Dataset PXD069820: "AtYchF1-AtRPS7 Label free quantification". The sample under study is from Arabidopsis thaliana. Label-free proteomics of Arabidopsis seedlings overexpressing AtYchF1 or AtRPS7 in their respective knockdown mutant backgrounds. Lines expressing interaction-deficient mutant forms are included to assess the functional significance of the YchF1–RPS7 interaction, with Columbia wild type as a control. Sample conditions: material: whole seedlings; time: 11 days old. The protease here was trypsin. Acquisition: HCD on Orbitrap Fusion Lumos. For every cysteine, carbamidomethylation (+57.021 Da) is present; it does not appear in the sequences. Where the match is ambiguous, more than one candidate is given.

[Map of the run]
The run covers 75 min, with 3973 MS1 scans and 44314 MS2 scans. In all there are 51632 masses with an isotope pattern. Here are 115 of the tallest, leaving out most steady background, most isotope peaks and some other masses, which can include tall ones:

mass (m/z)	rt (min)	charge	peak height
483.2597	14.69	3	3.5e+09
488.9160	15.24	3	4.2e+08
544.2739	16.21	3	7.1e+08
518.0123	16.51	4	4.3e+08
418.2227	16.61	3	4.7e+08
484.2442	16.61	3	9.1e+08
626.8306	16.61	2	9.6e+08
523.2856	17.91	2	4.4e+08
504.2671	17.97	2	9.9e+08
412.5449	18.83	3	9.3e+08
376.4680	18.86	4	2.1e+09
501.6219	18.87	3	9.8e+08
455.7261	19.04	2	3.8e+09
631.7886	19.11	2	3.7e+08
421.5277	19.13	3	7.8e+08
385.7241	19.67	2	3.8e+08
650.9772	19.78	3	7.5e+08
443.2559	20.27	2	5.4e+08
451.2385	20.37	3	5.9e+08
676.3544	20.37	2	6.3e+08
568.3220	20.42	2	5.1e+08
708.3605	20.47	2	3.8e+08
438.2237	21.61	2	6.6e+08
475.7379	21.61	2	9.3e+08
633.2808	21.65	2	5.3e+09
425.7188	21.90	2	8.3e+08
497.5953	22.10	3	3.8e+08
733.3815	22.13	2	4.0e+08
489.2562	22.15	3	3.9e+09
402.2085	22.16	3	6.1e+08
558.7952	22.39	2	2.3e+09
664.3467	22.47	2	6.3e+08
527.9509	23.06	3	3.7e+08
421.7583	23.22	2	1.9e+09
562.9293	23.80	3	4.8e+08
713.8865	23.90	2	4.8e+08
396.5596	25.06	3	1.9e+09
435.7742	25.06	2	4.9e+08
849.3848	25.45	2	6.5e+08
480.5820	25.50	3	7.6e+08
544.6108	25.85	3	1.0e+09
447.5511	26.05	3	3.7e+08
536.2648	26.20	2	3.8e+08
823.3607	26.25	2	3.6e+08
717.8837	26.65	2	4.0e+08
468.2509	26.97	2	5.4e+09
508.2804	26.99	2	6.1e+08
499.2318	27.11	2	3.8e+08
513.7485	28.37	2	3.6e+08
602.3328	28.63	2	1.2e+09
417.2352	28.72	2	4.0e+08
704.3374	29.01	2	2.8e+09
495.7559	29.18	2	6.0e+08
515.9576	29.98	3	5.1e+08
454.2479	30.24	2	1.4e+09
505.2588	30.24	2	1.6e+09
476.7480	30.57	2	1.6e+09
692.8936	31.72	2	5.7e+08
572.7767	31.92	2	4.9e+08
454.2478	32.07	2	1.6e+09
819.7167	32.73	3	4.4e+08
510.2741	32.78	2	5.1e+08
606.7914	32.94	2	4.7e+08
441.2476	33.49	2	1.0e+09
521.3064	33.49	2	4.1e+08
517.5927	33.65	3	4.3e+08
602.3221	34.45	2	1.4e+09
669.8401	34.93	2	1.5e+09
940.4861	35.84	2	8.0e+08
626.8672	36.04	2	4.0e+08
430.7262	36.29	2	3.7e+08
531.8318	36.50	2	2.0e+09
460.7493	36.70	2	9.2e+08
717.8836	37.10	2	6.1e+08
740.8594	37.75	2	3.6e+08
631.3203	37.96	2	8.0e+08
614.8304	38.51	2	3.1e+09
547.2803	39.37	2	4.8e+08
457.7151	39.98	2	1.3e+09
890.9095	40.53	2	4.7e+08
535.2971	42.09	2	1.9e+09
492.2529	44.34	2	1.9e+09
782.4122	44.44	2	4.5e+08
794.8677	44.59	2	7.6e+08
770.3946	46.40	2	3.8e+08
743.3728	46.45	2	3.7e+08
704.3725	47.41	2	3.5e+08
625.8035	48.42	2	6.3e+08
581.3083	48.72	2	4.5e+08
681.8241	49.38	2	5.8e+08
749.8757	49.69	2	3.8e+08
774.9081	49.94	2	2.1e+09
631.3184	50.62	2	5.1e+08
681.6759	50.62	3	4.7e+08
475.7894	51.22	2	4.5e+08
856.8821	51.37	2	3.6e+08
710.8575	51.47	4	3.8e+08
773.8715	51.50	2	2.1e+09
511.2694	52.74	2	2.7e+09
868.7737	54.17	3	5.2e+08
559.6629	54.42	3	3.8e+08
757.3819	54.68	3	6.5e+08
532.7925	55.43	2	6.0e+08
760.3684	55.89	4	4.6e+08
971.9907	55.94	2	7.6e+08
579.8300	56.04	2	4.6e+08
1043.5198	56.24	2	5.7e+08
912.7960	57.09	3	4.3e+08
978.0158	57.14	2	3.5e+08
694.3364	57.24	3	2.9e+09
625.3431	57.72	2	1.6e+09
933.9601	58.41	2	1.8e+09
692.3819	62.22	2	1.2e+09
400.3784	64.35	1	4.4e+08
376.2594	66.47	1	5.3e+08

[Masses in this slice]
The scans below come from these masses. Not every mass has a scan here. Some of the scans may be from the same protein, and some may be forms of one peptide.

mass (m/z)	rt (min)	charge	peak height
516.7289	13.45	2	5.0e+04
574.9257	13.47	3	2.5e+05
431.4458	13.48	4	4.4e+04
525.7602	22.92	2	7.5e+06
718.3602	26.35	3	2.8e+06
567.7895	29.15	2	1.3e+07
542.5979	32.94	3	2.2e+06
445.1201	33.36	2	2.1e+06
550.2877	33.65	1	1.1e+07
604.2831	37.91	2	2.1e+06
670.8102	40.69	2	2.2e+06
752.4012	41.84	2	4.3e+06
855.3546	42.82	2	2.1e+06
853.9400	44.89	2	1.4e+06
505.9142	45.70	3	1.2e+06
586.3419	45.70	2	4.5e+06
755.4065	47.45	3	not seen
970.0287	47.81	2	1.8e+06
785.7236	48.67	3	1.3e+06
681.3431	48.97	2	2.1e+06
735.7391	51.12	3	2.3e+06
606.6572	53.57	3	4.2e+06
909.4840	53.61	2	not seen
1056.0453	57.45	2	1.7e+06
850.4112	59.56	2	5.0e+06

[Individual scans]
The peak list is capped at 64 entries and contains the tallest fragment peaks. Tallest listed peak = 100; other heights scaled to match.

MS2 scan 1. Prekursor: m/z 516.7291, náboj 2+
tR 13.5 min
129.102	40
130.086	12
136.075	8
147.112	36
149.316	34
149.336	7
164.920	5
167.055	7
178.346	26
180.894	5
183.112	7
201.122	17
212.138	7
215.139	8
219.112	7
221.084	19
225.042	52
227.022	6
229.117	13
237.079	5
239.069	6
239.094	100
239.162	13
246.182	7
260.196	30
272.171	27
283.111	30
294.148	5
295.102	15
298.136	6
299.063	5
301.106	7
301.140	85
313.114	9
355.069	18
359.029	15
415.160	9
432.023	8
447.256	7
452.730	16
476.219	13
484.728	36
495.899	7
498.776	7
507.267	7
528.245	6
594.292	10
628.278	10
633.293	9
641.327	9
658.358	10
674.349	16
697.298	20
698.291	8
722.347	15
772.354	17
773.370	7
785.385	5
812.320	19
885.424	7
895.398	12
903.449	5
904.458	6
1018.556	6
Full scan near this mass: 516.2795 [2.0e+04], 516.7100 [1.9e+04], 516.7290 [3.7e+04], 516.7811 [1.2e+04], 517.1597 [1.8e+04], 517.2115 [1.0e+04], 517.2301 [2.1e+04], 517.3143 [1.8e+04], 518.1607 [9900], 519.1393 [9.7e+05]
Matches:
1. M[+15.9949]YQM[+15.9949]NSVK, probable
From: CLP protease regulatory subunit CLPX1, mitochondrial (CLPX1, Q9FK07)
Peaks accounted for:
147.112	y1
246.182	y2
447.256	y4
594.292	y5
722.347	y6
885.424	y7
129.102	y1-H2O
130.086	y1-NH3
283.111	a2
484.728	parent-CH4SO^2
136.075	Y immonium

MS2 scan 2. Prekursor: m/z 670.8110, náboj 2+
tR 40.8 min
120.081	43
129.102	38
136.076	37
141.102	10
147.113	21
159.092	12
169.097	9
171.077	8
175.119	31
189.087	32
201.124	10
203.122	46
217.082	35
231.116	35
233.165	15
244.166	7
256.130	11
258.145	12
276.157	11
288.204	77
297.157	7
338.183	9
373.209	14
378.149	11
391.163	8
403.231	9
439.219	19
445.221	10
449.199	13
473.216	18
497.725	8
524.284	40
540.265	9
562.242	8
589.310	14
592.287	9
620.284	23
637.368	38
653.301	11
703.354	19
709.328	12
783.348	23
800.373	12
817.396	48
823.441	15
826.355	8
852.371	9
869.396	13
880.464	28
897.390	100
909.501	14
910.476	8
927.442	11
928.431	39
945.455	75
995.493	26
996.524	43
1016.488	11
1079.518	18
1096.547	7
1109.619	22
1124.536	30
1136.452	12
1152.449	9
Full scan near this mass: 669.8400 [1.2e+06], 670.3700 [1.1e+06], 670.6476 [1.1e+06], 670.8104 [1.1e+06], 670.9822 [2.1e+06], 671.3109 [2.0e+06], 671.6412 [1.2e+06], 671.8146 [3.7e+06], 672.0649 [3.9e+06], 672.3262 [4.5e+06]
Matches:
1. SEEDGWISVYR, confident
From: DPP6 N-terminal domain-like protein (C24_LOCUS2217, A0A5S9VGT3)
Peaks accounted for:
175.119	y1
338.183	y2
524.284	y4
637.368	y5
823.441	y6
880.464	y7
995.493	y8
1124.536	y9
217.082	b2
189.087	a2
136.076	Y immonium
159.092	W immonium
Likely co-fragmented peptide: ATYHFYNPAQNNWDLR, 3+, precursor 670.65. Ions: y2 288.204, y3 403.231, b4 473.216, y4 589.310, b5 620.284, y5 703.354, b6 783.348, y6 817.396, b7 897.390, y7 945.455, y8 1016.488

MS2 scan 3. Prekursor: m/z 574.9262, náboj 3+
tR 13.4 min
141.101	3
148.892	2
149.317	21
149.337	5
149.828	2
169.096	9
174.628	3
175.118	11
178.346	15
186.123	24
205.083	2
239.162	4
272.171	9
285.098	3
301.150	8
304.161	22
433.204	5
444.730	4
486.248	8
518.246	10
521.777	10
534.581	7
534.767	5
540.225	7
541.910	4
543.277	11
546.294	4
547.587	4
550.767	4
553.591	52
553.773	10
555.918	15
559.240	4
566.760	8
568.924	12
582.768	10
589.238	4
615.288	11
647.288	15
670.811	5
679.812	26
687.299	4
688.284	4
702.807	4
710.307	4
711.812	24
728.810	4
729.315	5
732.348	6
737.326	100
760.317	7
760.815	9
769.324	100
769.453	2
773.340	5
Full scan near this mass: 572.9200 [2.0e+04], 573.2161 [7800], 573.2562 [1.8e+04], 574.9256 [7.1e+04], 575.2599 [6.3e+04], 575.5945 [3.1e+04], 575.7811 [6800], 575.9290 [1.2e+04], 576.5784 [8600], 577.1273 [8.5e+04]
Matches:
1. GKDEEEM[+15.9949]RGEIEER, confident
From: Histone-binding protein MSI1 (MSI1, O22467)
Peaks accounted for:
175.118	y1
304.161	y2
433.204	y3
546.294	y4
732.348	y6
444.730	y7^2
518.246	y8^2
582.768	y9^2
647.288	y10^2
711.812	y11^2
769.324	y12^2
555.918	y13^3
186.123	b2
301.150	b3
559.240	b5
688.284	b6
589.238	b10^2
710.307	b12^2
486.248	y8-CH4SO^2
550.767	y9-CH4SO^2
615.288	y10-CH4SO^2
679.812	y11-CH4SO^2
702.807	y11-H2O^2
737.326	y12-CH4SO^2
760.317	y12-H2O^2
760.815	y12-NH3^2
169.096	b2-NH3
553.591	parent-CH4SO^3
568.924	parent-H2O^3

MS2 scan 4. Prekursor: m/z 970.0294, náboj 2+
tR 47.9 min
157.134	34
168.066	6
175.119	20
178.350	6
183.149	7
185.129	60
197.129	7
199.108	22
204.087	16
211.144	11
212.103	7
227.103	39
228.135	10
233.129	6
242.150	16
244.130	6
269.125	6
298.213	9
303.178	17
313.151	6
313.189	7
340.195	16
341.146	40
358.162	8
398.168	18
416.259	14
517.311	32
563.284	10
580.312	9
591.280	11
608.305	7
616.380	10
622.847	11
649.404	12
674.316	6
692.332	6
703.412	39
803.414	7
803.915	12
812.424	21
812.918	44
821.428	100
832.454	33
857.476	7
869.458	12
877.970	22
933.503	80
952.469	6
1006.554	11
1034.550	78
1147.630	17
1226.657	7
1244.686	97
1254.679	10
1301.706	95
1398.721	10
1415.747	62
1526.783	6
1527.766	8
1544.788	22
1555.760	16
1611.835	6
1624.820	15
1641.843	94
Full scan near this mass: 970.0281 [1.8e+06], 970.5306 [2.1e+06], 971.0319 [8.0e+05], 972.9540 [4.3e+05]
Matches:
1. AILPENGPLTTESVTIQR, confident
From: DPP6 N-terminal domain-like protein (C24_LOCUS2217, A0A5S9VGT3)
Peaks accounted for:
175.119	y1
303.178	y2
416.259	y3
517.311	y4
616.380	y5
703.412	y6
832.454	y7
933.503	y8
1034.550	y9
1147.630	y10
1244.686	y11
622.847	y11^2
1301.706	y12
1415.747	y13
1544.788	y14
1641.843	y15
821.428	y15^2
877.970	y16^2
185.129	b2
298.213	b3
1006.554	b10
1398.721	y13-NH3
1526.783	y14-H2O
1527.766	y14-NH3
1624.820	y15-NH3
812.424	y15-H2O^2
812.918	y15-NH3^2
869.458	y16-NH3^2
157.134	a2
183.149	LP-CO internal
199.108	PE-CO internal
211.144	LP internal
227.103	PE internal
242.150	IQ internal
269.125	NGP internal
341.146	PEN internal
398.168	PENG internal
608.305	PENGPL internal

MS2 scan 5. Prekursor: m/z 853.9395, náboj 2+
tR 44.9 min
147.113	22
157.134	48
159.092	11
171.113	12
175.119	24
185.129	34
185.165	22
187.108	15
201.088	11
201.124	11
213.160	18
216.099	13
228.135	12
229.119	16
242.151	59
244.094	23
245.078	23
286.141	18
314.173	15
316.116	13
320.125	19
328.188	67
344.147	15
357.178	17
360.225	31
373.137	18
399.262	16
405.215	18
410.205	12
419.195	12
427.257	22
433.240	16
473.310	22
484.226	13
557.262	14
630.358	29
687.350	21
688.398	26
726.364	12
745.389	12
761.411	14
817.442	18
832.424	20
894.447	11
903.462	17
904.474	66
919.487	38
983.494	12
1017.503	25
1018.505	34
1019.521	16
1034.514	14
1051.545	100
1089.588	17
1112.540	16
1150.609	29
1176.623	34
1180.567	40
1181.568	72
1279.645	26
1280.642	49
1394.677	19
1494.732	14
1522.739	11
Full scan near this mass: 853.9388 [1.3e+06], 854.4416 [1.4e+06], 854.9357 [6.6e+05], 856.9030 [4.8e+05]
Matches:
1. ALGADEVFSESQLNVK, probable
From: Enoyl-[acyl-carrier-protein] reductase, mitochondrial (At3g45770, Q8LCU7)
Peaks accounted for:
147.113	y1
360.225	y3
473.310	y4
688.398	y6
817.442	y7
904.474	y8
1051.545	y9
1150.609	y10
1279.645	y11
1394.677	y12
1522.739	y14
185.129	b2
242.151	b3
557.262	b6
1034.514	y9-NH3
410.205	b5-H2O
157.134	a2
244.094	GAD internal
316.116	ADE internal
344.147	DEV internal
357.178	LGAD internal
373.137	GADE internal
Likely co-fragmented peptide: IDGFVSGIGTGGTITGAGK, 2+, precursor 854.45. Ions: b2 229.119, b3 286.141, y5 433.240, y9 761.411, y11 919.487, y13 1089.588, y14 1176.623

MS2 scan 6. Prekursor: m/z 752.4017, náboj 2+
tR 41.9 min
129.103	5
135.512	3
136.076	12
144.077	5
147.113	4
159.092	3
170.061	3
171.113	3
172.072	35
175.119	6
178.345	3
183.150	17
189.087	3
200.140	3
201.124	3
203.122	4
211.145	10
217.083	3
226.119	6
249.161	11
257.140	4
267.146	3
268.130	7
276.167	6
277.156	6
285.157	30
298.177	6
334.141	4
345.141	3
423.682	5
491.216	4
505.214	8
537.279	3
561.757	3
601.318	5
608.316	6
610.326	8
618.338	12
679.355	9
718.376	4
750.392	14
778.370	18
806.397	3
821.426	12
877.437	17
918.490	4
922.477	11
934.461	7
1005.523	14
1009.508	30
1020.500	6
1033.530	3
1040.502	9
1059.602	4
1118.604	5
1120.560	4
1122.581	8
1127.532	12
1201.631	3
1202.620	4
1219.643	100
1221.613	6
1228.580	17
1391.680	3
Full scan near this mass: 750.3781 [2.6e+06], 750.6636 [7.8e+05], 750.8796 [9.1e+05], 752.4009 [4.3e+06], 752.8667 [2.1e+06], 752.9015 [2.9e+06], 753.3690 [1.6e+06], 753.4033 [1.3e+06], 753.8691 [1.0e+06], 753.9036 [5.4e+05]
Matches:
1. NGIPLSTAAAANFTR, confident
From: Proteasome subunit beta type-2-B (PBD2, O24633)
Peaks accounted for:
175.119	y1
276.167	y2
537.279	y4
608.316	y5
679.355	y6
750.392	y7
821.426	y8
922.477	y9
1009.508	y10
1219.643	y12
610.326	y12^2
172.072	b2
285.157	b3
1201.631	y12-H2O
1202.620	y12-NH3
601.318	y12-H2O^2
267.146	b3-H2O
268.130	b3-NH3
144.077	a2
171.113	GI internal
183.150	IP-CO internal
189.087	ST internal
201.124	LS internal
211.145	IP internal
298.177	PLS internal
Likely co-fragmented peptide: LYTSYVCPFAQR, 2+, precursor 752.87. Ions: b2 277.156, y5 618.338, y6 778.370, y7 877.437, y8 1040.502, y9 1127.532, y10 1228.580

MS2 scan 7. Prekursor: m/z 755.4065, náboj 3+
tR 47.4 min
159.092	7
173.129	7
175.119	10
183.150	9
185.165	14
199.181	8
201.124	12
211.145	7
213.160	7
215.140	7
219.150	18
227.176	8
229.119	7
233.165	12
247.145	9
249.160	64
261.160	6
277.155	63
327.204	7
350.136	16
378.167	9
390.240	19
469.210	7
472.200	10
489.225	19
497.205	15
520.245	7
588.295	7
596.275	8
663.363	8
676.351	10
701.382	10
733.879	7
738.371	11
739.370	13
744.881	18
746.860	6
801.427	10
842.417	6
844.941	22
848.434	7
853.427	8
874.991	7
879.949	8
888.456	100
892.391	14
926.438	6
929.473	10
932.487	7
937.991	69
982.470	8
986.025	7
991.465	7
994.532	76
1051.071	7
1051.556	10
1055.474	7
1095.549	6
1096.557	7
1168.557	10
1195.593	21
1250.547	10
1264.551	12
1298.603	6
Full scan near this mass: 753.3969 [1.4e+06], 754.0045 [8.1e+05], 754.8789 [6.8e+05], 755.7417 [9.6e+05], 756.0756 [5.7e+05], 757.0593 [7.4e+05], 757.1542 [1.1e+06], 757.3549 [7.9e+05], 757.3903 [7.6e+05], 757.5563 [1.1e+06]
Matches:
1. YLLVSSLHRPYSFIVPCGR, confident
From: Probable glutamyl endopeptidase, chloroplastic (GEP, Q8VZF3)
Peaks accounted for:
175.119	y1
489.225	y4
588.295	y5
701.382	y6
1195.593	y10
676.351	y11^2
744.881	y12^2
801.427	y13^2
844.941	y14^2
888.456	y15^2
937.991	y16^2
994.532	y17^2
1051.071	y18^2
277.155	b2
390.240	b3
472.200	y4-NH3
879.949	y15-NH3^2
929.473	y16-NH3^2
986.025	y17-NH3^2
249.160	a2
173.129	SL-CO internal
185.165	LV-CO internal
199.181	LL-CO internal
201.124	SL internal
213.160	LV internal
227.176	LL internal
233.165	FI-CO internal
261.160	FI internal

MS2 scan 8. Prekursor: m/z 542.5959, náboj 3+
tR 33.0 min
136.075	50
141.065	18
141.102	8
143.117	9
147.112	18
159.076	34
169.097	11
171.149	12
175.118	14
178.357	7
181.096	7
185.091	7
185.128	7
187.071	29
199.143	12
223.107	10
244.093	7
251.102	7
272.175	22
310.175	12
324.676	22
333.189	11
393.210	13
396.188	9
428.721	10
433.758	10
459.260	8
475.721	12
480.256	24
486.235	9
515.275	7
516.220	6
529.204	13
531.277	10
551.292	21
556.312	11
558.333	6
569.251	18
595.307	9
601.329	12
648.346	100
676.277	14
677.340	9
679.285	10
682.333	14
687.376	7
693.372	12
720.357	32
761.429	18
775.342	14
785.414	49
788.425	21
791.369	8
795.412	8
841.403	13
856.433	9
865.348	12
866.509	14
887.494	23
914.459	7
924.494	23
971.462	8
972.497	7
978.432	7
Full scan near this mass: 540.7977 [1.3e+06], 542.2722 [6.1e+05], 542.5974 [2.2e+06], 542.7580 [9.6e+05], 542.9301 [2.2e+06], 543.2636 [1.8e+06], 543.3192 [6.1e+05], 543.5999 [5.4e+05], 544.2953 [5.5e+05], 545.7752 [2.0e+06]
Matches:
1. GESYAGHYIPAFASR, confident
From: Serine carboxypeptidase-like 49 (SCPL49, P32826)
Peaks accounted for:
175.118	y1
333.189	y3
480.256	y4
551.292	y5
648.346	y6
324.676	y6^2
761.429	y7
924.494	y8
531.277	y9^2
595.307	y11^2
720.357	y13^2
187.071	b2
865.348	b8
978.432	b9
159.076	a2
141.102	PA-CO internal
169.097	PA internal
223.107	SY-CO internal
251.102	SY internal
136.075	Y immonium

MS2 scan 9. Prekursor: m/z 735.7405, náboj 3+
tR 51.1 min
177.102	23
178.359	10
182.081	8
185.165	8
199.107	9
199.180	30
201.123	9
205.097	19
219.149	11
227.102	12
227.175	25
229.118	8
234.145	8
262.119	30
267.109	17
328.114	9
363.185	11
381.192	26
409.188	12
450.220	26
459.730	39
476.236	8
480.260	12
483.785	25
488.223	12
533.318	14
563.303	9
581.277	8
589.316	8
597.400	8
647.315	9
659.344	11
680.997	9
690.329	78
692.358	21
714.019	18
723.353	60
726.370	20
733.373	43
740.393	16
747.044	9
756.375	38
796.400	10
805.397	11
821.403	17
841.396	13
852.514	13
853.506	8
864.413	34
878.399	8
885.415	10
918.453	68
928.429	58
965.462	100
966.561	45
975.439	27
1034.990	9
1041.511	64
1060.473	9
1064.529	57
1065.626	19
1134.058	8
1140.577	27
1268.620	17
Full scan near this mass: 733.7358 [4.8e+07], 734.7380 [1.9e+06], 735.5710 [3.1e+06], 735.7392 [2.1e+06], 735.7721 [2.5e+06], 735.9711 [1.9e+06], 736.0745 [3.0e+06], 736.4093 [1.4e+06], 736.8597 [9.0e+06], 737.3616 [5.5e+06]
Matches:
1. LLLKEPSANVVLSDYISSEK, confident
From: ER membrane protein complex subunit 8/9 homolog (EMB2731, Q9FG71)
Peaks accounted for:
363.185	y3
450.220	y4
563.303	y5
726.370	y6
841.396	y7
928.429	y8
1041.511	y9
1140.577	y10
756.375	y14^2
227.175	b2
597.400	b5
852.514	b8
966.561	b9
483.785	b9^2
1065.626	b10
533.318	b10^2
796.400	y15-NH3^2
199.180	a2

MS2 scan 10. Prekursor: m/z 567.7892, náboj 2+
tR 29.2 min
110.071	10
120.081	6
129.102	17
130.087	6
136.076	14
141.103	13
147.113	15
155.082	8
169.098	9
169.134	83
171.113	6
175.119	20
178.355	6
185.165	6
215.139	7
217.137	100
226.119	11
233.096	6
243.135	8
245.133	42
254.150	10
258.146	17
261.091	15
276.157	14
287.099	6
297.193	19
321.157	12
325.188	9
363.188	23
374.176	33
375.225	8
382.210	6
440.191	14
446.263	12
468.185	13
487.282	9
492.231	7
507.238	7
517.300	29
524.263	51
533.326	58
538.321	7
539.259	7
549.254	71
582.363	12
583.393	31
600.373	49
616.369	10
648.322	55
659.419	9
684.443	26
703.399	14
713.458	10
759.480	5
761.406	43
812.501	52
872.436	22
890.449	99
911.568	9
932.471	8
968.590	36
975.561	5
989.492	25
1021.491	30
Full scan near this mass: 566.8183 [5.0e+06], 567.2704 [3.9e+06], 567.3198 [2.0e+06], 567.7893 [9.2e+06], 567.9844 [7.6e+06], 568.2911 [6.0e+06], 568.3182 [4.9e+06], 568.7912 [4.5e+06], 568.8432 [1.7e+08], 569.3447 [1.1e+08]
Matches:
1. LMELVGESEK, confident
From: hypothetical protein (AXX17_At3g09680, A0A384LIF9)
Peaks accounted for:
147.113	y1
276.157	y2
363.188	y3
492.231	y4
549.254	y5
648.322	y6
761.406	y7
890.449	y8
1021.491	y9
245.133	b2
374.176	b3
129.102	y1-H2O
130.087	y1-NH3
258.146	y2-H2O
872.436	y8-H2O
217.137	a2
215.139	EL-CO internal
233.096	ME-CO internal
243.135	EL internal
261.091	ME internal
Likely co-fragmented peptide: KGVTTIIGGGDSVAAVEK, 3+, precursor 567.98. Ions: y3 375.225, y4 446.263, y5 517.300, b6 600.373, y6 616.369, y7 703.399, b7 713.458, y10 932.471, y11 989.492

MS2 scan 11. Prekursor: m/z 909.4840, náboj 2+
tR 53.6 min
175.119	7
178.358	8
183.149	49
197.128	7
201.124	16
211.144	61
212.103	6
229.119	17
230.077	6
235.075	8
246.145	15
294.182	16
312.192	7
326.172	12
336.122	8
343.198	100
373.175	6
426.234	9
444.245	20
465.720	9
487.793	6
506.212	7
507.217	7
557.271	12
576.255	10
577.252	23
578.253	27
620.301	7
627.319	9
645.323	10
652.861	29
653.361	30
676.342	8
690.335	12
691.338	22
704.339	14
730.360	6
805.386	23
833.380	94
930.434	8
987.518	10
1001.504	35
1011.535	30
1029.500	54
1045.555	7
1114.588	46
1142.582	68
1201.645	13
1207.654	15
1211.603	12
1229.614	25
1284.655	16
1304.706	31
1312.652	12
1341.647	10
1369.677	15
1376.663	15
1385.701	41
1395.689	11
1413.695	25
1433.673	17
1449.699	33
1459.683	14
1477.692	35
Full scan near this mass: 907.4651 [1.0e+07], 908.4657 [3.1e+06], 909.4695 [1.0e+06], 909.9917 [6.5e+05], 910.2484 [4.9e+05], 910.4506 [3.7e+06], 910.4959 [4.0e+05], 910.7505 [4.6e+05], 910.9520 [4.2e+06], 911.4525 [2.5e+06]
Matches:
1. DIVDAPPVPALSFSPHR, probable
From: Probable glutamyl endopeptidase, chloroplastic (GEP, Q8VZF3)
Peaks accounted for:
175.119	y1
730.360	y6
1011.535	y9
1207.654	y11
1304.706	y12
652.861	y12^2
229.119	b2
690.335	b7-H2O
201.124	a2
653.361	y12^2 isotope
Likely co-fragmented peptide: GIDRDFEPVLSM[+15.9949]TPLN, 2+, precursor 910.45. Ions: y2 246.145, y3 343.198, y4 444.245, b5 557.271, b6 704.339, b7 833.380, b8 930.434, y9 987.518, b9 1029.500, b10 1142.582, b11 1229.614, b13 1477.692

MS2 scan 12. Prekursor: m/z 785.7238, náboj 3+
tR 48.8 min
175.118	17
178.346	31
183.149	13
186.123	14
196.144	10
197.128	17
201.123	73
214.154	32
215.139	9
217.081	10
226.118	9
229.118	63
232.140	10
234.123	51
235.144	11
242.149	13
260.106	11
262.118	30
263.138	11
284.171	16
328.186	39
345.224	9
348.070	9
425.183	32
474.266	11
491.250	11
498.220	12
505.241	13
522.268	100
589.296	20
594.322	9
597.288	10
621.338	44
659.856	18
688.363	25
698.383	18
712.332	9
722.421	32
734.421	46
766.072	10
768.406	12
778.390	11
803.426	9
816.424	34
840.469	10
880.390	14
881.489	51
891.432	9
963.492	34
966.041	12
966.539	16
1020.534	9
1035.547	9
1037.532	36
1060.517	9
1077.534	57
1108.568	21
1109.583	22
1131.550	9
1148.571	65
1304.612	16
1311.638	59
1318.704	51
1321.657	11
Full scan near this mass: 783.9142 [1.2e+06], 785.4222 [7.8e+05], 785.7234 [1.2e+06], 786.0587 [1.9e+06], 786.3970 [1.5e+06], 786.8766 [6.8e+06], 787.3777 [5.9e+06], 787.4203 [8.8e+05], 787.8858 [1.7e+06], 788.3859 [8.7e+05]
Matches:
1. DIVYMQSAEPLAGEEPEVLHK, probable
From: Probable glutamyl endopeptidase, chloroplastic (GEP, Q8VZF3)
Peaks accounted for:
284.171	y2
722.421	y6
1037.532	y9
1108.568	y10
1318.704	y12
659.856	y12^2
229.118	b2
328.186	b3
491.250	b4
963.492	y8-NH3
201.123	a2
242.149	LAG internal
597.288	PLAGEE internal

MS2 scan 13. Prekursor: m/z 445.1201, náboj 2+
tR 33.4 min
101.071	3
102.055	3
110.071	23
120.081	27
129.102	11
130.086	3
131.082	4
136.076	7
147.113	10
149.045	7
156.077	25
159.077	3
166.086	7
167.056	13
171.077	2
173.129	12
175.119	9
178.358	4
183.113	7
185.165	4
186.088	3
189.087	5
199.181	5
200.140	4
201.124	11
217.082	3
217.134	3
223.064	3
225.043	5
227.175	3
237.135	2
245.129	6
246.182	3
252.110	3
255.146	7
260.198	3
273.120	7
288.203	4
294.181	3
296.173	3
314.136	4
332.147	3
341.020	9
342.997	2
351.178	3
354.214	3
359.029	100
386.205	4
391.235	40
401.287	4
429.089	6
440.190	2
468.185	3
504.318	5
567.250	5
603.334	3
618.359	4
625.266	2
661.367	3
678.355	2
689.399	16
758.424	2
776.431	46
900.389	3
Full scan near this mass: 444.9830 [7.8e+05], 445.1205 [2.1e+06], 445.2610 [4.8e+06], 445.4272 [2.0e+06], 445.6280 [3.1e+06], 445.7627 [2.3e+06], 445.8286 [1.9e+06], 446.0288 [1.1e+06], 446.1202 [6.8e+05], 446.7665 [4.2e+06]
Matches: unknown
Part of the spectrum fits: ISANLPFK, 2+, precursor 445.26. Ions: y1 147.113, b2 201.124, y2 294.181, b4 386.205, y3 391.235, y4 504.318, y5 618.359, y6 689.399, y7 776.431

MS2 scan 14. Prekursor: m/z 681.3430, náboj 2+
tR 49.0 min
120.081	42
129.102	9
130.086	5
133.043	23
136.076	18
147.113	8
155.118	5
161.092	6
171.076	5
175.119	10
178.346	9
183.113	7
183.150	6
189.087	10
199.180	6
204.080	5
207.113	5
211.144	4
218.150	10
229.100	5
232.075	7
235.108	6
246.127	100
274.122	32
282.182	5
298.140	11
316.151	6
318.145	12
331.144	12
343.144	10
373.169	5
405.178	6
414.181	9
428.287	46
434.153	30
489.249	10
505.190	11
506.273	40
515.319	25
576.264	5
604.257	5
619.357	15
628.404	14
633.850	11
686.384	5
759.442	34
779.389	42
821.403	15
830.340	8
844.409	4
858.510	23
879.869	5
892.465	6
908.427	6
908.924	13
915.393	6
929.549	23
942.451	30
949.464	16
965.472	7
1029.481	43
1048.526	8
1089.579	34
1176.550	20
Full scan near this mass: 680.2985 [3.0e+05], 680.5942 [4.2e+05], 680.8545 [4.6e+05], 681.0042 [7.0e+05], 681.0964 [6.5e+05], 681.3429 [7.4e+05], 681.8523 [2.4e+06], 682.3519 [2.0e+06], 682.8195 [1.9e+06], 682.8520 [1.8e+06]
Matches: no peptide assigned
Part of the spectrum fits: CLCAVMLSPLAK, 2+, precursor 681.85. Ions: y1 147.113, y2 218.150, b2 274.122, y4 428.287, b3 434.153, b4 505.190, y5 515.319, b5 604.257, y6 628.404, y7 759.442, y8 858.510, y9 929.549, y10 1089.579

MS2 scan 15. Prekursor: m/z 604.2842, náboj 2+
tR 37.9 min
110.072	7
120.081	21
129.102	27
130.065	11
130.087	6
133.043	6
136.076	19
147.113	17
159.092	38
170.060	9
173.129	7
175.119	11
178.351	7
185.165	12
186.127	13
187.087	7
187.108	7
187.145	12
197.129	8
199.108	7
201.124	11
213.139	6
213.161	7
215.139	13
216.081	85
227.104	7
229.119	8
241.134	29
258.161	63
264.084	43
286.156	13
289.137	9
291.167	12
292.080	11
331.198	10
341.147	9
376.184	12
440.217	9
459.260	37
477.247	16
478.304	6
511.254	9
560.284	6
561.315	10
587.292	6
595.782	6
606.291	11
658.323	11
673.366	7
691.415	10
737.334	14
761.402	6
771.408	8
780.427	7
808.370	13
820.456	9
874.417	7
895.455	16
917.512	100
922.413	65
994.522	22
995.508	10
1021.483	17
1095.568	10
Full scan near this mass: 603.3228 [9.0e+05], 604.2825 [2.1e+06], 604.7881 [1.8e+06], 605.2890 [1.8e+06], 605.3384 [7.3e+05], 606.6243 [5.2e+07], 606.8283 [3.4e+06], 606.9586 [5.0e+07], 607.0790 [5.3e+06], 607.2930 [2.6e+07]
Matches:
1. WVNAMEWSGK, confident
From: Serine carboxypeptidase-like 49 (SCPL49, P32826)
Peaks accounted for:
147.113	y1
291.167	y3
477.247	y4
606.291	y5
737.334	y6
808.370	y7
922.413	y8
1021.483	y9
286.156	b2
129.102	y1-H2O
130.087	y1-NH3
187.108	y2-NH3
258.161	a2
159.092	W immonium
Likely co-fragmented peptide: CMPENVAFLK, 2+, precursor 604.79. Ions: b2 292.080, y4 478.304, y6 691.415, y7 820.456, y8 917.512

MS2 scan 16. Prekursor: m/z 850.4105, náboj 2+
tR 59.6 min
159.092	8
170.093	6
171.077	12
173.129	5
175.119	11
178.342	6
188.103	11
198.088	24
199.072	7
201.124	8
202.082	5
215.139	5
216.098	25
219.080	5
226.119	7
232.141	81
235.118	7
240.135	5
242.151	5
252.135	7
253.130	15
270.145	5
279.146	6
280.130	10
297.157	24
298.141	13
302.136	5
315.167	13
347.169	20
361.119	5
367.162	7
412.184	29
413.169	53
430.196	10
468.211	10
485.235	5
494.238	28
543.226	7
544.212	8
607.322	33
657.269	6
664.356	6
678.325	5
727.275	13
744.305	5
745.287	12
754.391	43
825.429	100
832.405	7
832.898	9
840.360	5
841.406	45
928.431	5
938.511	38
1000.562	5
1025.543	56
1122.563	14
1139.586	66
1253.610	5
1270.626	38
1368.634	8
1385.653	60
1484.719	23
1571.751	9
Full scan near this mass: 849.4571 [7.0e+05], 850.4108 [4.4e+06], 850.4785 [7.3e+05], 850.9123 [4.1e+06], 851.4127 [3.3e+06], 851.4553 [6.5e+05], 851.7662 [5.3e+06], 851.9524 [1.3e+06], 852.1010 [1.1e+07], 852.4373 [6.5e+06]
Matches:
1. QSVDMNSIAFLFDGR, confident
From: Small ubiquitin-related modifier 1 (SUMO1, P55852)
Peaks accounted for:
175.119	y1
232.141	y2
347.169	y3
494.238	y4
607.322	y5
754.391	y6
825.429	y7
938.511	y8
1025.543	y9
1139.586	y10
1270.626	y11
1385.653	y12
1484.719	y13
1571.751	y14
216.098	b2
315.167	b3
430.196	b4
1122.563	y10-NH3
1253.610	y11-NH3
1368.634	y12-NH3
198.088	b2-H2O
199.072	b2-NH3
297.157	b3-H2O
298.141	b3-NH3
412.184	b4-H2O
413.169	b4-NH3
543.226	b5-H2O
544.212	b5-NH3
657.269	b6-H2O
744.305	b7-H2O
745.287	b7-NH3
188.103	a2
841.406	parent-H2O^2
173.129	SI-CO internal
201.124	SI internal
202.082	NS internal
302.136	SVD internal
361.119	DMN internal

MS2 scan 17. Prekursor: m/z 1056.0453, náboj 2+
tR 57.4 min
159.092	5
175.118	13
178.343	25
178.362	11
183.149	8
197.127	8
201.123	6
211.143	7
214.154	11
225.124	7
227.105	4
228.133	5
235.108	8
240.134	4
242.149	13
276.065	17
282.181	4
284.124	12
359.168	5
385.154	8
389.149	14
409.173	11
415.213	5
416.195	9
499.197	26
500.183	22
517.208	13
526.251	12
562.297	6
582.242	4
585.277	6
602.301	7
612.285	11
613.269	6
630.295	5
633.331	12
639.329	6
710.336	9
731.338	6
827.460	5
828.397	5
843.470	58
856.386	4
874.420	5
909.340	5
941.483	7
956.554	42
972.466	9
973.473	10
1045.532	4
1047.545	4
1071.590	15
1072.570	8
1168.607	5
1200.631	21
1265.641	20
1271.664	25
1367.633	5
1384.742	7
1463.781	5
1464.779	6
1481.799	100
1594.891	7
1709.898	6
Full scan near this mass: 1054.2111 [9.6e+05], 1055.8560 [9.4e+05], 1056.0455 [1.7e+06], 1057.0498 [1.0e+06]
Matches:
1. QLCDLPLAEDIPIASNSVR, confident
From: Probable glutamyl endopeptidase, chloroplastic (GEP, Q8VZF3)
Peaks accounted for:
175.118	y1
562.297	y5
633.331	y6
843.470	y8
956.554	y9
1071.590	y10
1200.631	y11
1271.664	y12
1384.742	y13
1481.799	y14
1594.891	y15
1709.898	y16
242.149	b2
517.208	b4
630.295	b5
1463.781	y14-H2O
1464.779	y14-NH3
225.124	b2-NH3
385.154	b3-NH3
499.197	b4-H2O
500.183	b4-NH3
612.285	b5-H2O
613.269	b5-NH3
214.154	a2
602.301	a5
1047.545	parent-NH3^2
183.149	LP-CO internal
211.143	LP internal
276.065	CD internal
282.181	PLA internal
389.149	LCD internal
526.251	PLAED internal

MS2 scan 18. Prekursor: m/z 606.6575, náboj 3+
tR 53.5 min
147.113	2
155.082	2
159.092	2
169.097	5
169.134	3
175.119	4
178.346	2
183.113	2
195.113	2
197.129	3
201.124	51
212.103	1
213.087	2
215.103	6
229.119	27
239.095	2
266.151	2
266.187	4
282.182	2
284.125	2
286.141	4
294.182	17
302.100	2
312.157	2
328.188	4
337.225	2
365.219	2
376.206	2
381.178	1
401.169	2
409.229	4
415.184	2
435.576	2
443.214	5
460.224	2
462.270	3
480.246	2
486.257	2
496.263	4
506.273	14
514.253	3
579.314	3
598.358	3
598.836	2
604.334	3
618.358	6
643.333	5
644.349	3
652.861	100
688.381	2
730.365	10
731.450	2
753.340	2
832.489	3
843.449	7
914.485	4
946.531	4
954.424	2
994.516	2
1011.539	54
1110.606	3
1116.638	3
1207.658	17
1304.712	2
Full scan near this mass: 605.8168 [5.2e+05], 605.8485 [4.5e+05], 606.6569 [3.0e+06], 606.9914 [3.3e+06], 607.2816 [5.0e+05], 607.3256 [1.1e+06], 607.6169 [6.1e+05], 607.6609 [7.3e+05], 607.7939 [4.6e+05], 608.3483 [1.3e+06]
Same neutral mass as scan 11, in a different charge state and at about the same time. The peaks in common include scan 11's b2, y1, y6, y9, y11, y12 and y12^2.
Matches:
1. DIVDAPPVPALSFSPHR, confident
From: Probable glutamyl endopeptidase, chloroplastic (GEP, Q8VZF3)
Peaks accounted for:
175.119	y1
409.229	y3
496.263	y4
643.333	y5
730.365	y6
843.449	y7
914.485	y8
1011.539	y9
506.273	y9^2
1110.606	y10
1207.658	y11
604.334	y11^2
1304.712	y12
652.861	y12^2
688.381	y13^2
229.119	b2
328.188	b3
443.214	b4
514.253	b5
994.516	y9-NH3
644.349	y12-NH3^2
201.124	a2
486.257	a5
169.097	AP internal
169.134	PV-CO internal
195.113	PP internal
197.129	PV internal
215.103	VD internal
266.151	APP internal
282.182	PAL internal
284.125	DAP internal
286.141	VDA internal
294.182	PPV internal
365.219	APPV internal
381.178	DAPP internal
462.270	PPVPA internal

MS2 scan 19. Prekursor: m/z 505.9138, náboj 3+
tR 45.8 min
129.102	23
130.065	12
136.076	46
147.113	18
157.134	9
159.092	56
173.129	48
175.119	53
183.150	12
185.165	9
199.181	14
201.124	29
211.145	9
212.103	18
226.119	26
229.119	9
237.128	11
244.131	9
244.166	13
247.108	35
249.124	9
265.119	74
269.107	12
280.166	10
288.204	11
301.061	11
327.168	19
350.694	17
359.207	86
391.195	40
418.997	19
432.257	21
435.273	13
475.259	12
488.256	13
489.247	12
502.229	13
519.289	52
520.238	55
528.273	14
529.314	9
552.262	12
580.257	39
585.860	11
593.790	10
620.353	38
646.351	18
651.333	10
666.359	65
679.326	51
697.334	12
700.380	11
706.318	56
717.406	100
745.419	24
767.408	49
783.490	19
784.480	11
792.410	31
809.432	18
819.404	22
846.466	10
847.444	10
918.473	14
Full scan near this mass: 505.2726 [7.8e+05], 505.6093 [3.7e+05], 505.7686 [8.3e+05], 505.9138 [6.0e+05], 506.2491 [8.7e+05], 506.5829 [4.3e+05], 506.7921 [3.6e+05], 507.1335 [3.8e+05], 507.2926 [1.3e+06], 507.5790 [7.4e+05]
Matches:
1. ESIMHVLWETDR, confident
From: Probable glutamyl endopeptidase, chloroplastic (GEP, Q8VZF3)
Peaks accounted for:
175.119	y1
391.195	y3
520.238	y4
706.318	y5
819.404	y6
918.473	y7
528.273	y8^2
593.790	y9^2
697.334	b6
502.229	y4-H2O
580.257	b5-H2O
679.326	b6-H2O
792.410	b7-H2O
159.092	W immonium

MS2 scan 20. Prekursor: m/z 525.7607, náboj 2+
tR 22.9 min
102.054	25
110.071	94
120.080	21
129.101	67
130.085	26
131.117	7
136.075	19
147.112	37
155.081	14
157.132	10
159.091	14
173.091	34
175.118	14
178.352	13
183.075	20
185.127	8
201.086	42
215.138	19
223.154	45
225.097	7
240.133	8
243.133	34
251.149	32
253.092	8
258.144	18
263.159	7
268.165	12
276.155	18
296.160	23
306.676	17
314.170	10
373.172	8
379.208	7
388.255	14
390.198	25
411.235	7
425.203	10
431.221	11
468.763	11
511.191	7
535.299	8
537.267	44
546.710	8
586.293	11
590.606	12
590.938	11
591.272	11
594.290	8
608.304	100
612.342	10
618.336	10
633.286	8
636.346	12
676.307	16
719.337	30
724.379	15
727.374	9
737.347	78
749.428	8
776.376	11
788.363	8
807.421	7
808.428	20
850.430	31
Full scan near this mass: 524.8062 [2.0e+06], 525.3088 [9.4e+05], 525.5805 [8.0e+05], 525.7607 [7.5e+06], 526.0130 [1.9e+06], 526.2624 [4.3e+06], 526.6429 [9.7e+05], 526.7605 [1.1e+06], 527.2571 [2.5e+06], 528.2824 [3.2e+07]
Matches:
1. EALEAFNEK, confident
From: hypothetical protein (AXX17_At3g09680, A0A384LIF9)
Peaks accounted for:
147.112	y1
276.155	y2
390.198	y3
537.267	y4
608.304	y5
737.347	y6
850.430	y7
201.086	b2
314.170	b3
129.101	y1-H2O
130.085	y1-NH3
258.144	y2-H2O
373.172	y3-NH3
591.272	y5-NH3
719.337	y6-H2O
183.075	b2-H2O
296.160	b3-H2O
425.203	b4-H2O
102.054	a1
173.091	a2
157.132	AL-CO internal
185.127	AL internal
215.138	LE-CO internal
243.133	LE internal
120.080	F immonium

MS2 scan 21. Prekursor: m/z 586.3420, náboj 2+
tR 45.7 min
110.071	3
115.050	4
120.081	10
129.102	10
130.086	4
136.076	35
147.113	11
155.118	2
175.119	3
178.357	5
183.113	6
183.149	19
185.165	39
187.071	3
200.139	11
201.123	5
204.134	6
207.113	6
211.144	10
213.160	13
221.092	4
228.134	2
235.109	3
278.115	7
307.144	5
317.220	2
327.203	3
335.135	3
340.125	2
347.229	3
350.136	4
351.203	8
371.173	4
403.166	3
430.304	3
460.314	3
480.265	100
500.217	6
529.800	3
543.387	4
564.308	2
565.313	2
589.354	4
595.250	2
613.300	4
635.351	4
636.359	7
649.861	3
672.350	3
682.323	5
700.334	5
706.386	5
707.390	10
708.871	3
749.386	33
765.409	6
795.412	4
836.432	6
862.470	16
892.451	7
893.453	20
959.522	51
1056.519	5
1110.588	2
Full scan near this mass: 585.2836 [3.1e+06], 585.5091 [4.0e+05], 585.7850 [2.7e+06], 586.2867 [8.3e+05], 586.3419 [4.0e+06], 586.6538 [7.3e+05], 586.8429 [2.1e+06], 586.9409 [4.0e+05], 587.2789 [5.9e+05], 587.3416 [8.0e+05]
Matches:
1. IVPLCELSIK, confident
From: Serine carboxypeptidase-like 49 (SCPL49, P32826)
Peaks accounted for:
147.113	y1
347.229	y3
460.314	y4
589.354	y5
749.386	y6
862.470	y7
959.522	y8
480.265	y8^2
529.800	y9^2
213.160	b2
129.102	y1-H2O
130.086	y1-NH3
565.313	b5-H2O
185.165	a2
183.113	LS-H2O internal
183.149	PL-CO internal
201.123	LS internal
211.144	PL internal
371.173	PLC internal
403.166	LCE internal
500.217	PLCE internal
613.300	PLCEL internal
700.334	PLCELS internal

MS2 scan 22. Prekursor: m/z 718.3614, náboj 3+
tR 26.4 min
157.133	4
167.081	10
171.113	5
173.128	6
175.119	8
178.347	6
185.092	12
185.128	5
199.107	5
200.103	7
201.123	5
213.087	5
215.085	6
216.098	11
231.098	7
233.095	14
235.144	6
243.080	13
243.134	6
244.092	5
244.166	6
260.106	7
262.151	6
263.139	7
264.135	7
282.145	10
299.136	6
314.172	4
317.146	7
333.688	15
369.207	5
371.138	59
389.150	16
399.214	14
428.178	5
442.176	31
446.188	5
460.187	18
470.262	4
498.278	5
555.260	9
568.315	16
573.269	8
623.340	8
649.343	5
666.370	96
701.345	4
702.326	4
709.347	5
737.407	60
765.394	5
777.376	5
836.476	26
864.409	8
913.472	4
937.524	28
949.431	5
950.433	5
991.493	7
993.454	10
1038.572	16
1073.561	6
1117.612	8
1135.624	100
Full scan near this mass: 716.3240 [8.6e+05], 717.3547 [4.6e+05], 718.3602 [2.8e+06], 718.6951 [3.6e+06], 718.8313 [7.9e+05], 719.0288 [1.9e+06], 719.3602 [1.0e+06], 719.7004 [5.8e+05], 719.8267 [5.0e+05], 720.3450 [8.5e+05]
Matches:
1. EMQAIETSQPTTVAPAVHSR, confident
From: hypothetical protein (AXX17_At3g09680, A0A384LIF9)
Peaks accounted for:
175.119	y1
262.151	y2
399.214	y3
498.278	y4
666.370	y6
333.688	y6^2
737.407	y7
369.207	y7^2
836.476	y8
937.524	y9
1038.572	y10
1135.624	y11
568.315	y11^2
389.150	b3
460.187	b4
573.269	b5
649.343	y6-NH3
1117.612	y11-H2O
623.340	y12-H2O^2
243.080	b2-H2O
371.138	b3-H2O
442.176	b4-H2O
555.260	b5-H2O
233.095	a2
157.133	AI-CO internal
171.113	VA internal
173.128	TV-CO internal
185.128	AI internal
199.107	PT internal
200.103	QA internal
201.123	TV internal
213.087	ET-H2O internal
216.098	SQ internal
231.098	ET internal
243.134	IE internal
260.106	MQ internal
299.136	TSQ-H2O internal
314.172	AIE internal
317.146	TSQ internal
446.188	ETSQ internal
470.262	PTTVA internal

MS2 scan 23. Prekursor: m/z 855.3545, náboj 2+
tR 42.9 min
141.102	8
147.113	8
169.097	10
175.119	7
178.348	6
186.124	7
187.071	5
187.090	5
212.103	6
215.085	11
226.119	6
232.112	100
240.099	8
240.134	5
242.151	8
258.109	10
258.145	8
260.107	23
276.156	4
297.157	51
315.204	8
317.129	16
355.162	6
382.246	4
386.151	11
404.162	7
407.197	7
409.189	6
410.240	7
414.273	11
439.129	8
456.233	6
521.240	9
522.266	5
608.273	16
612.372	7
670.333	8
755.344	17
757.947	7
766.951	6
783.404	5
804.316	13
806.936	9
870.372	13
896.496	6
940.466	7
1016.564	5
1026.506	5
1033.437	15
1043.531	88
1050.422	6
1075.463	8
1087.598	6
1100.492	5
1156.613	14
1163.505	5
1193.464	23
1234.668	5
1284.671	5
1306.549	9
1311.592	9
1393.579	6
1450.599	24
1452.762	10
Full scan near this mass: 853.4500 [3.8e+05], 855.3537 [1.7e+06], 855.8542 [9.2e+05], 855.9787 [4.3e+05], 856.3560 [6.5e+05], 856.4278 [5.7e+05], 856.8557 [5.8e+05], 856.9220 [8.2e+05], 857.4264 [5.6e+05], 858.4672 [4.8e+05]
Matches:
1. CVGSLCYDFSNMEK, confident
From: Serine carboxypeptidase-like 49 (SCPL49, P32826)
Peaks accounted for:
147.113	y1
276.156	y2
407.197	y3
521.240	y4
608.273	y5
755.344	y6
870.372	y7
1033.437	y8
1193.464	y9
1306.549	y10
1393.579	y11
1450.599	y12
260.107	b2
317.129	b3
404.162	b4
258.145	y2-H2O
386.151	b4-H2O
232.112	a2
439.129	CYD internal

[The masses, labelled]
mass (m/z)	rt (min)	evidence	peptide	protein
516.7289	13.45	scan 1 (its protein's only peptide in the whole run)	M[+15.9949]YQM[+15.9949]NSVK	CLPX1 (rests on one peptide)
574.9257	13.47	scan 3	GKDEEEM[+15.9949]RGEIEER	MSI1
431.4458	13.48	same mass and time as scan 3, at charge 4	GKDEEEM[+15.9949]RGEIEER	MSI1
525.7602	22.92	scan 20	EALEAFNEK	hypothetical protein (A0A384LIF9)
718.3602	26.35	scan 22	EMQAIETSQPTTVAPAVHSR	hypothetical protein (A0A384LIF9)
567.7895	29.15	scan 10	LMELVGESEK	hypothetical protein (A0A384LIF9)
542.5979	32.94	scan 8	GESYAGHYIPAFASR	SCPL49
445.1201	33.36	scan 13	unassigned	-
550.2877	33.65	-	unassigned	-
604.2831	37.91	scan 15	WVNAMEWSGK	SCPL49
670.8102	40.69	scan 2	SEEDGWISVYR	DPP6 N-terminal domain-like protein (A0A5S9VGT3)
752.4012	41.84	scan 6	NGIPLSTAAAANFTR	PBD2
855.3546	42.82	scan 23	CVGSLCYDFSNMEK	SCPL49
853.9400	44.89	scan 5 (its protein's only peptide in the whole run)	ALGADEVFSESQLNVK	At3g45770 (rests on one peptide)
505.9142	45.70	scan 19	ESIMHVLWETDR	GEP
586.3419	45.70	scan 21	IVPLCELSIK	SCPL49
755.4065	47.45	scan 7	YLLVSSLHRPYSFIVPCGR	GEP
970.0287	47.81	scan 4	AILPENGPLTTESVTIQR	DPP6 N-terminal domain-like protein (A0A5S9VGT3)
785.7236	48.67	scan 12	DIVYMQSAEPLAGEEPEVLHK	GEP
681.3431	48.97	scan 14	unassigned	-
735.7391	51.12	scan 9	LLLKEPSANVVLSDYISSEK	EMB2731
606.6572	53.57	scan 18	DIVDAPPVPALSFSPHR	GEP
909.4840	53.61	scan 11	DIVDAPPVPALSFSPHR	GEP
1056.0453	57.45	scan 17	QLCDLPLAEDIPIASNSVR	GEP
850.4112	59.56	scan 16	QSVDMNSIAFLFDGR	SUMO1

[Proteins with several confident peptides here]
- Scans 2 and 4: 2 peptides of DPP6 N-terminal domain-like protein (C24_LOCUS2217, A0A5S9VGT3). These scans cover residues 279-307 of its 706 residues.
- Scans 7, 11, 12, 17, 18 and 19: 5 peptides of Probable glutamyl endopeptidase, chloroplastic (GEP, Q8VZF3). These scans cover residues 119-135, 359-377, 394-412, 446-466 and 894-905 of its 960 residues.
- Scans 8, 15, 21 and 23: 4 peptides of Serine carboxypeptidase-like 49 (SCPL49, P32826). These scans cover residues 227-241, 296-305, 345-358 and 428-437 of its 516 residues.
- Scans 10, 20 and 22: 3 peptides of hypothetical protein (AXX17_At3g09680, A0A384LIF9). These scans cover residues 3-22, 133-141 and 152-161 of its 178 residues.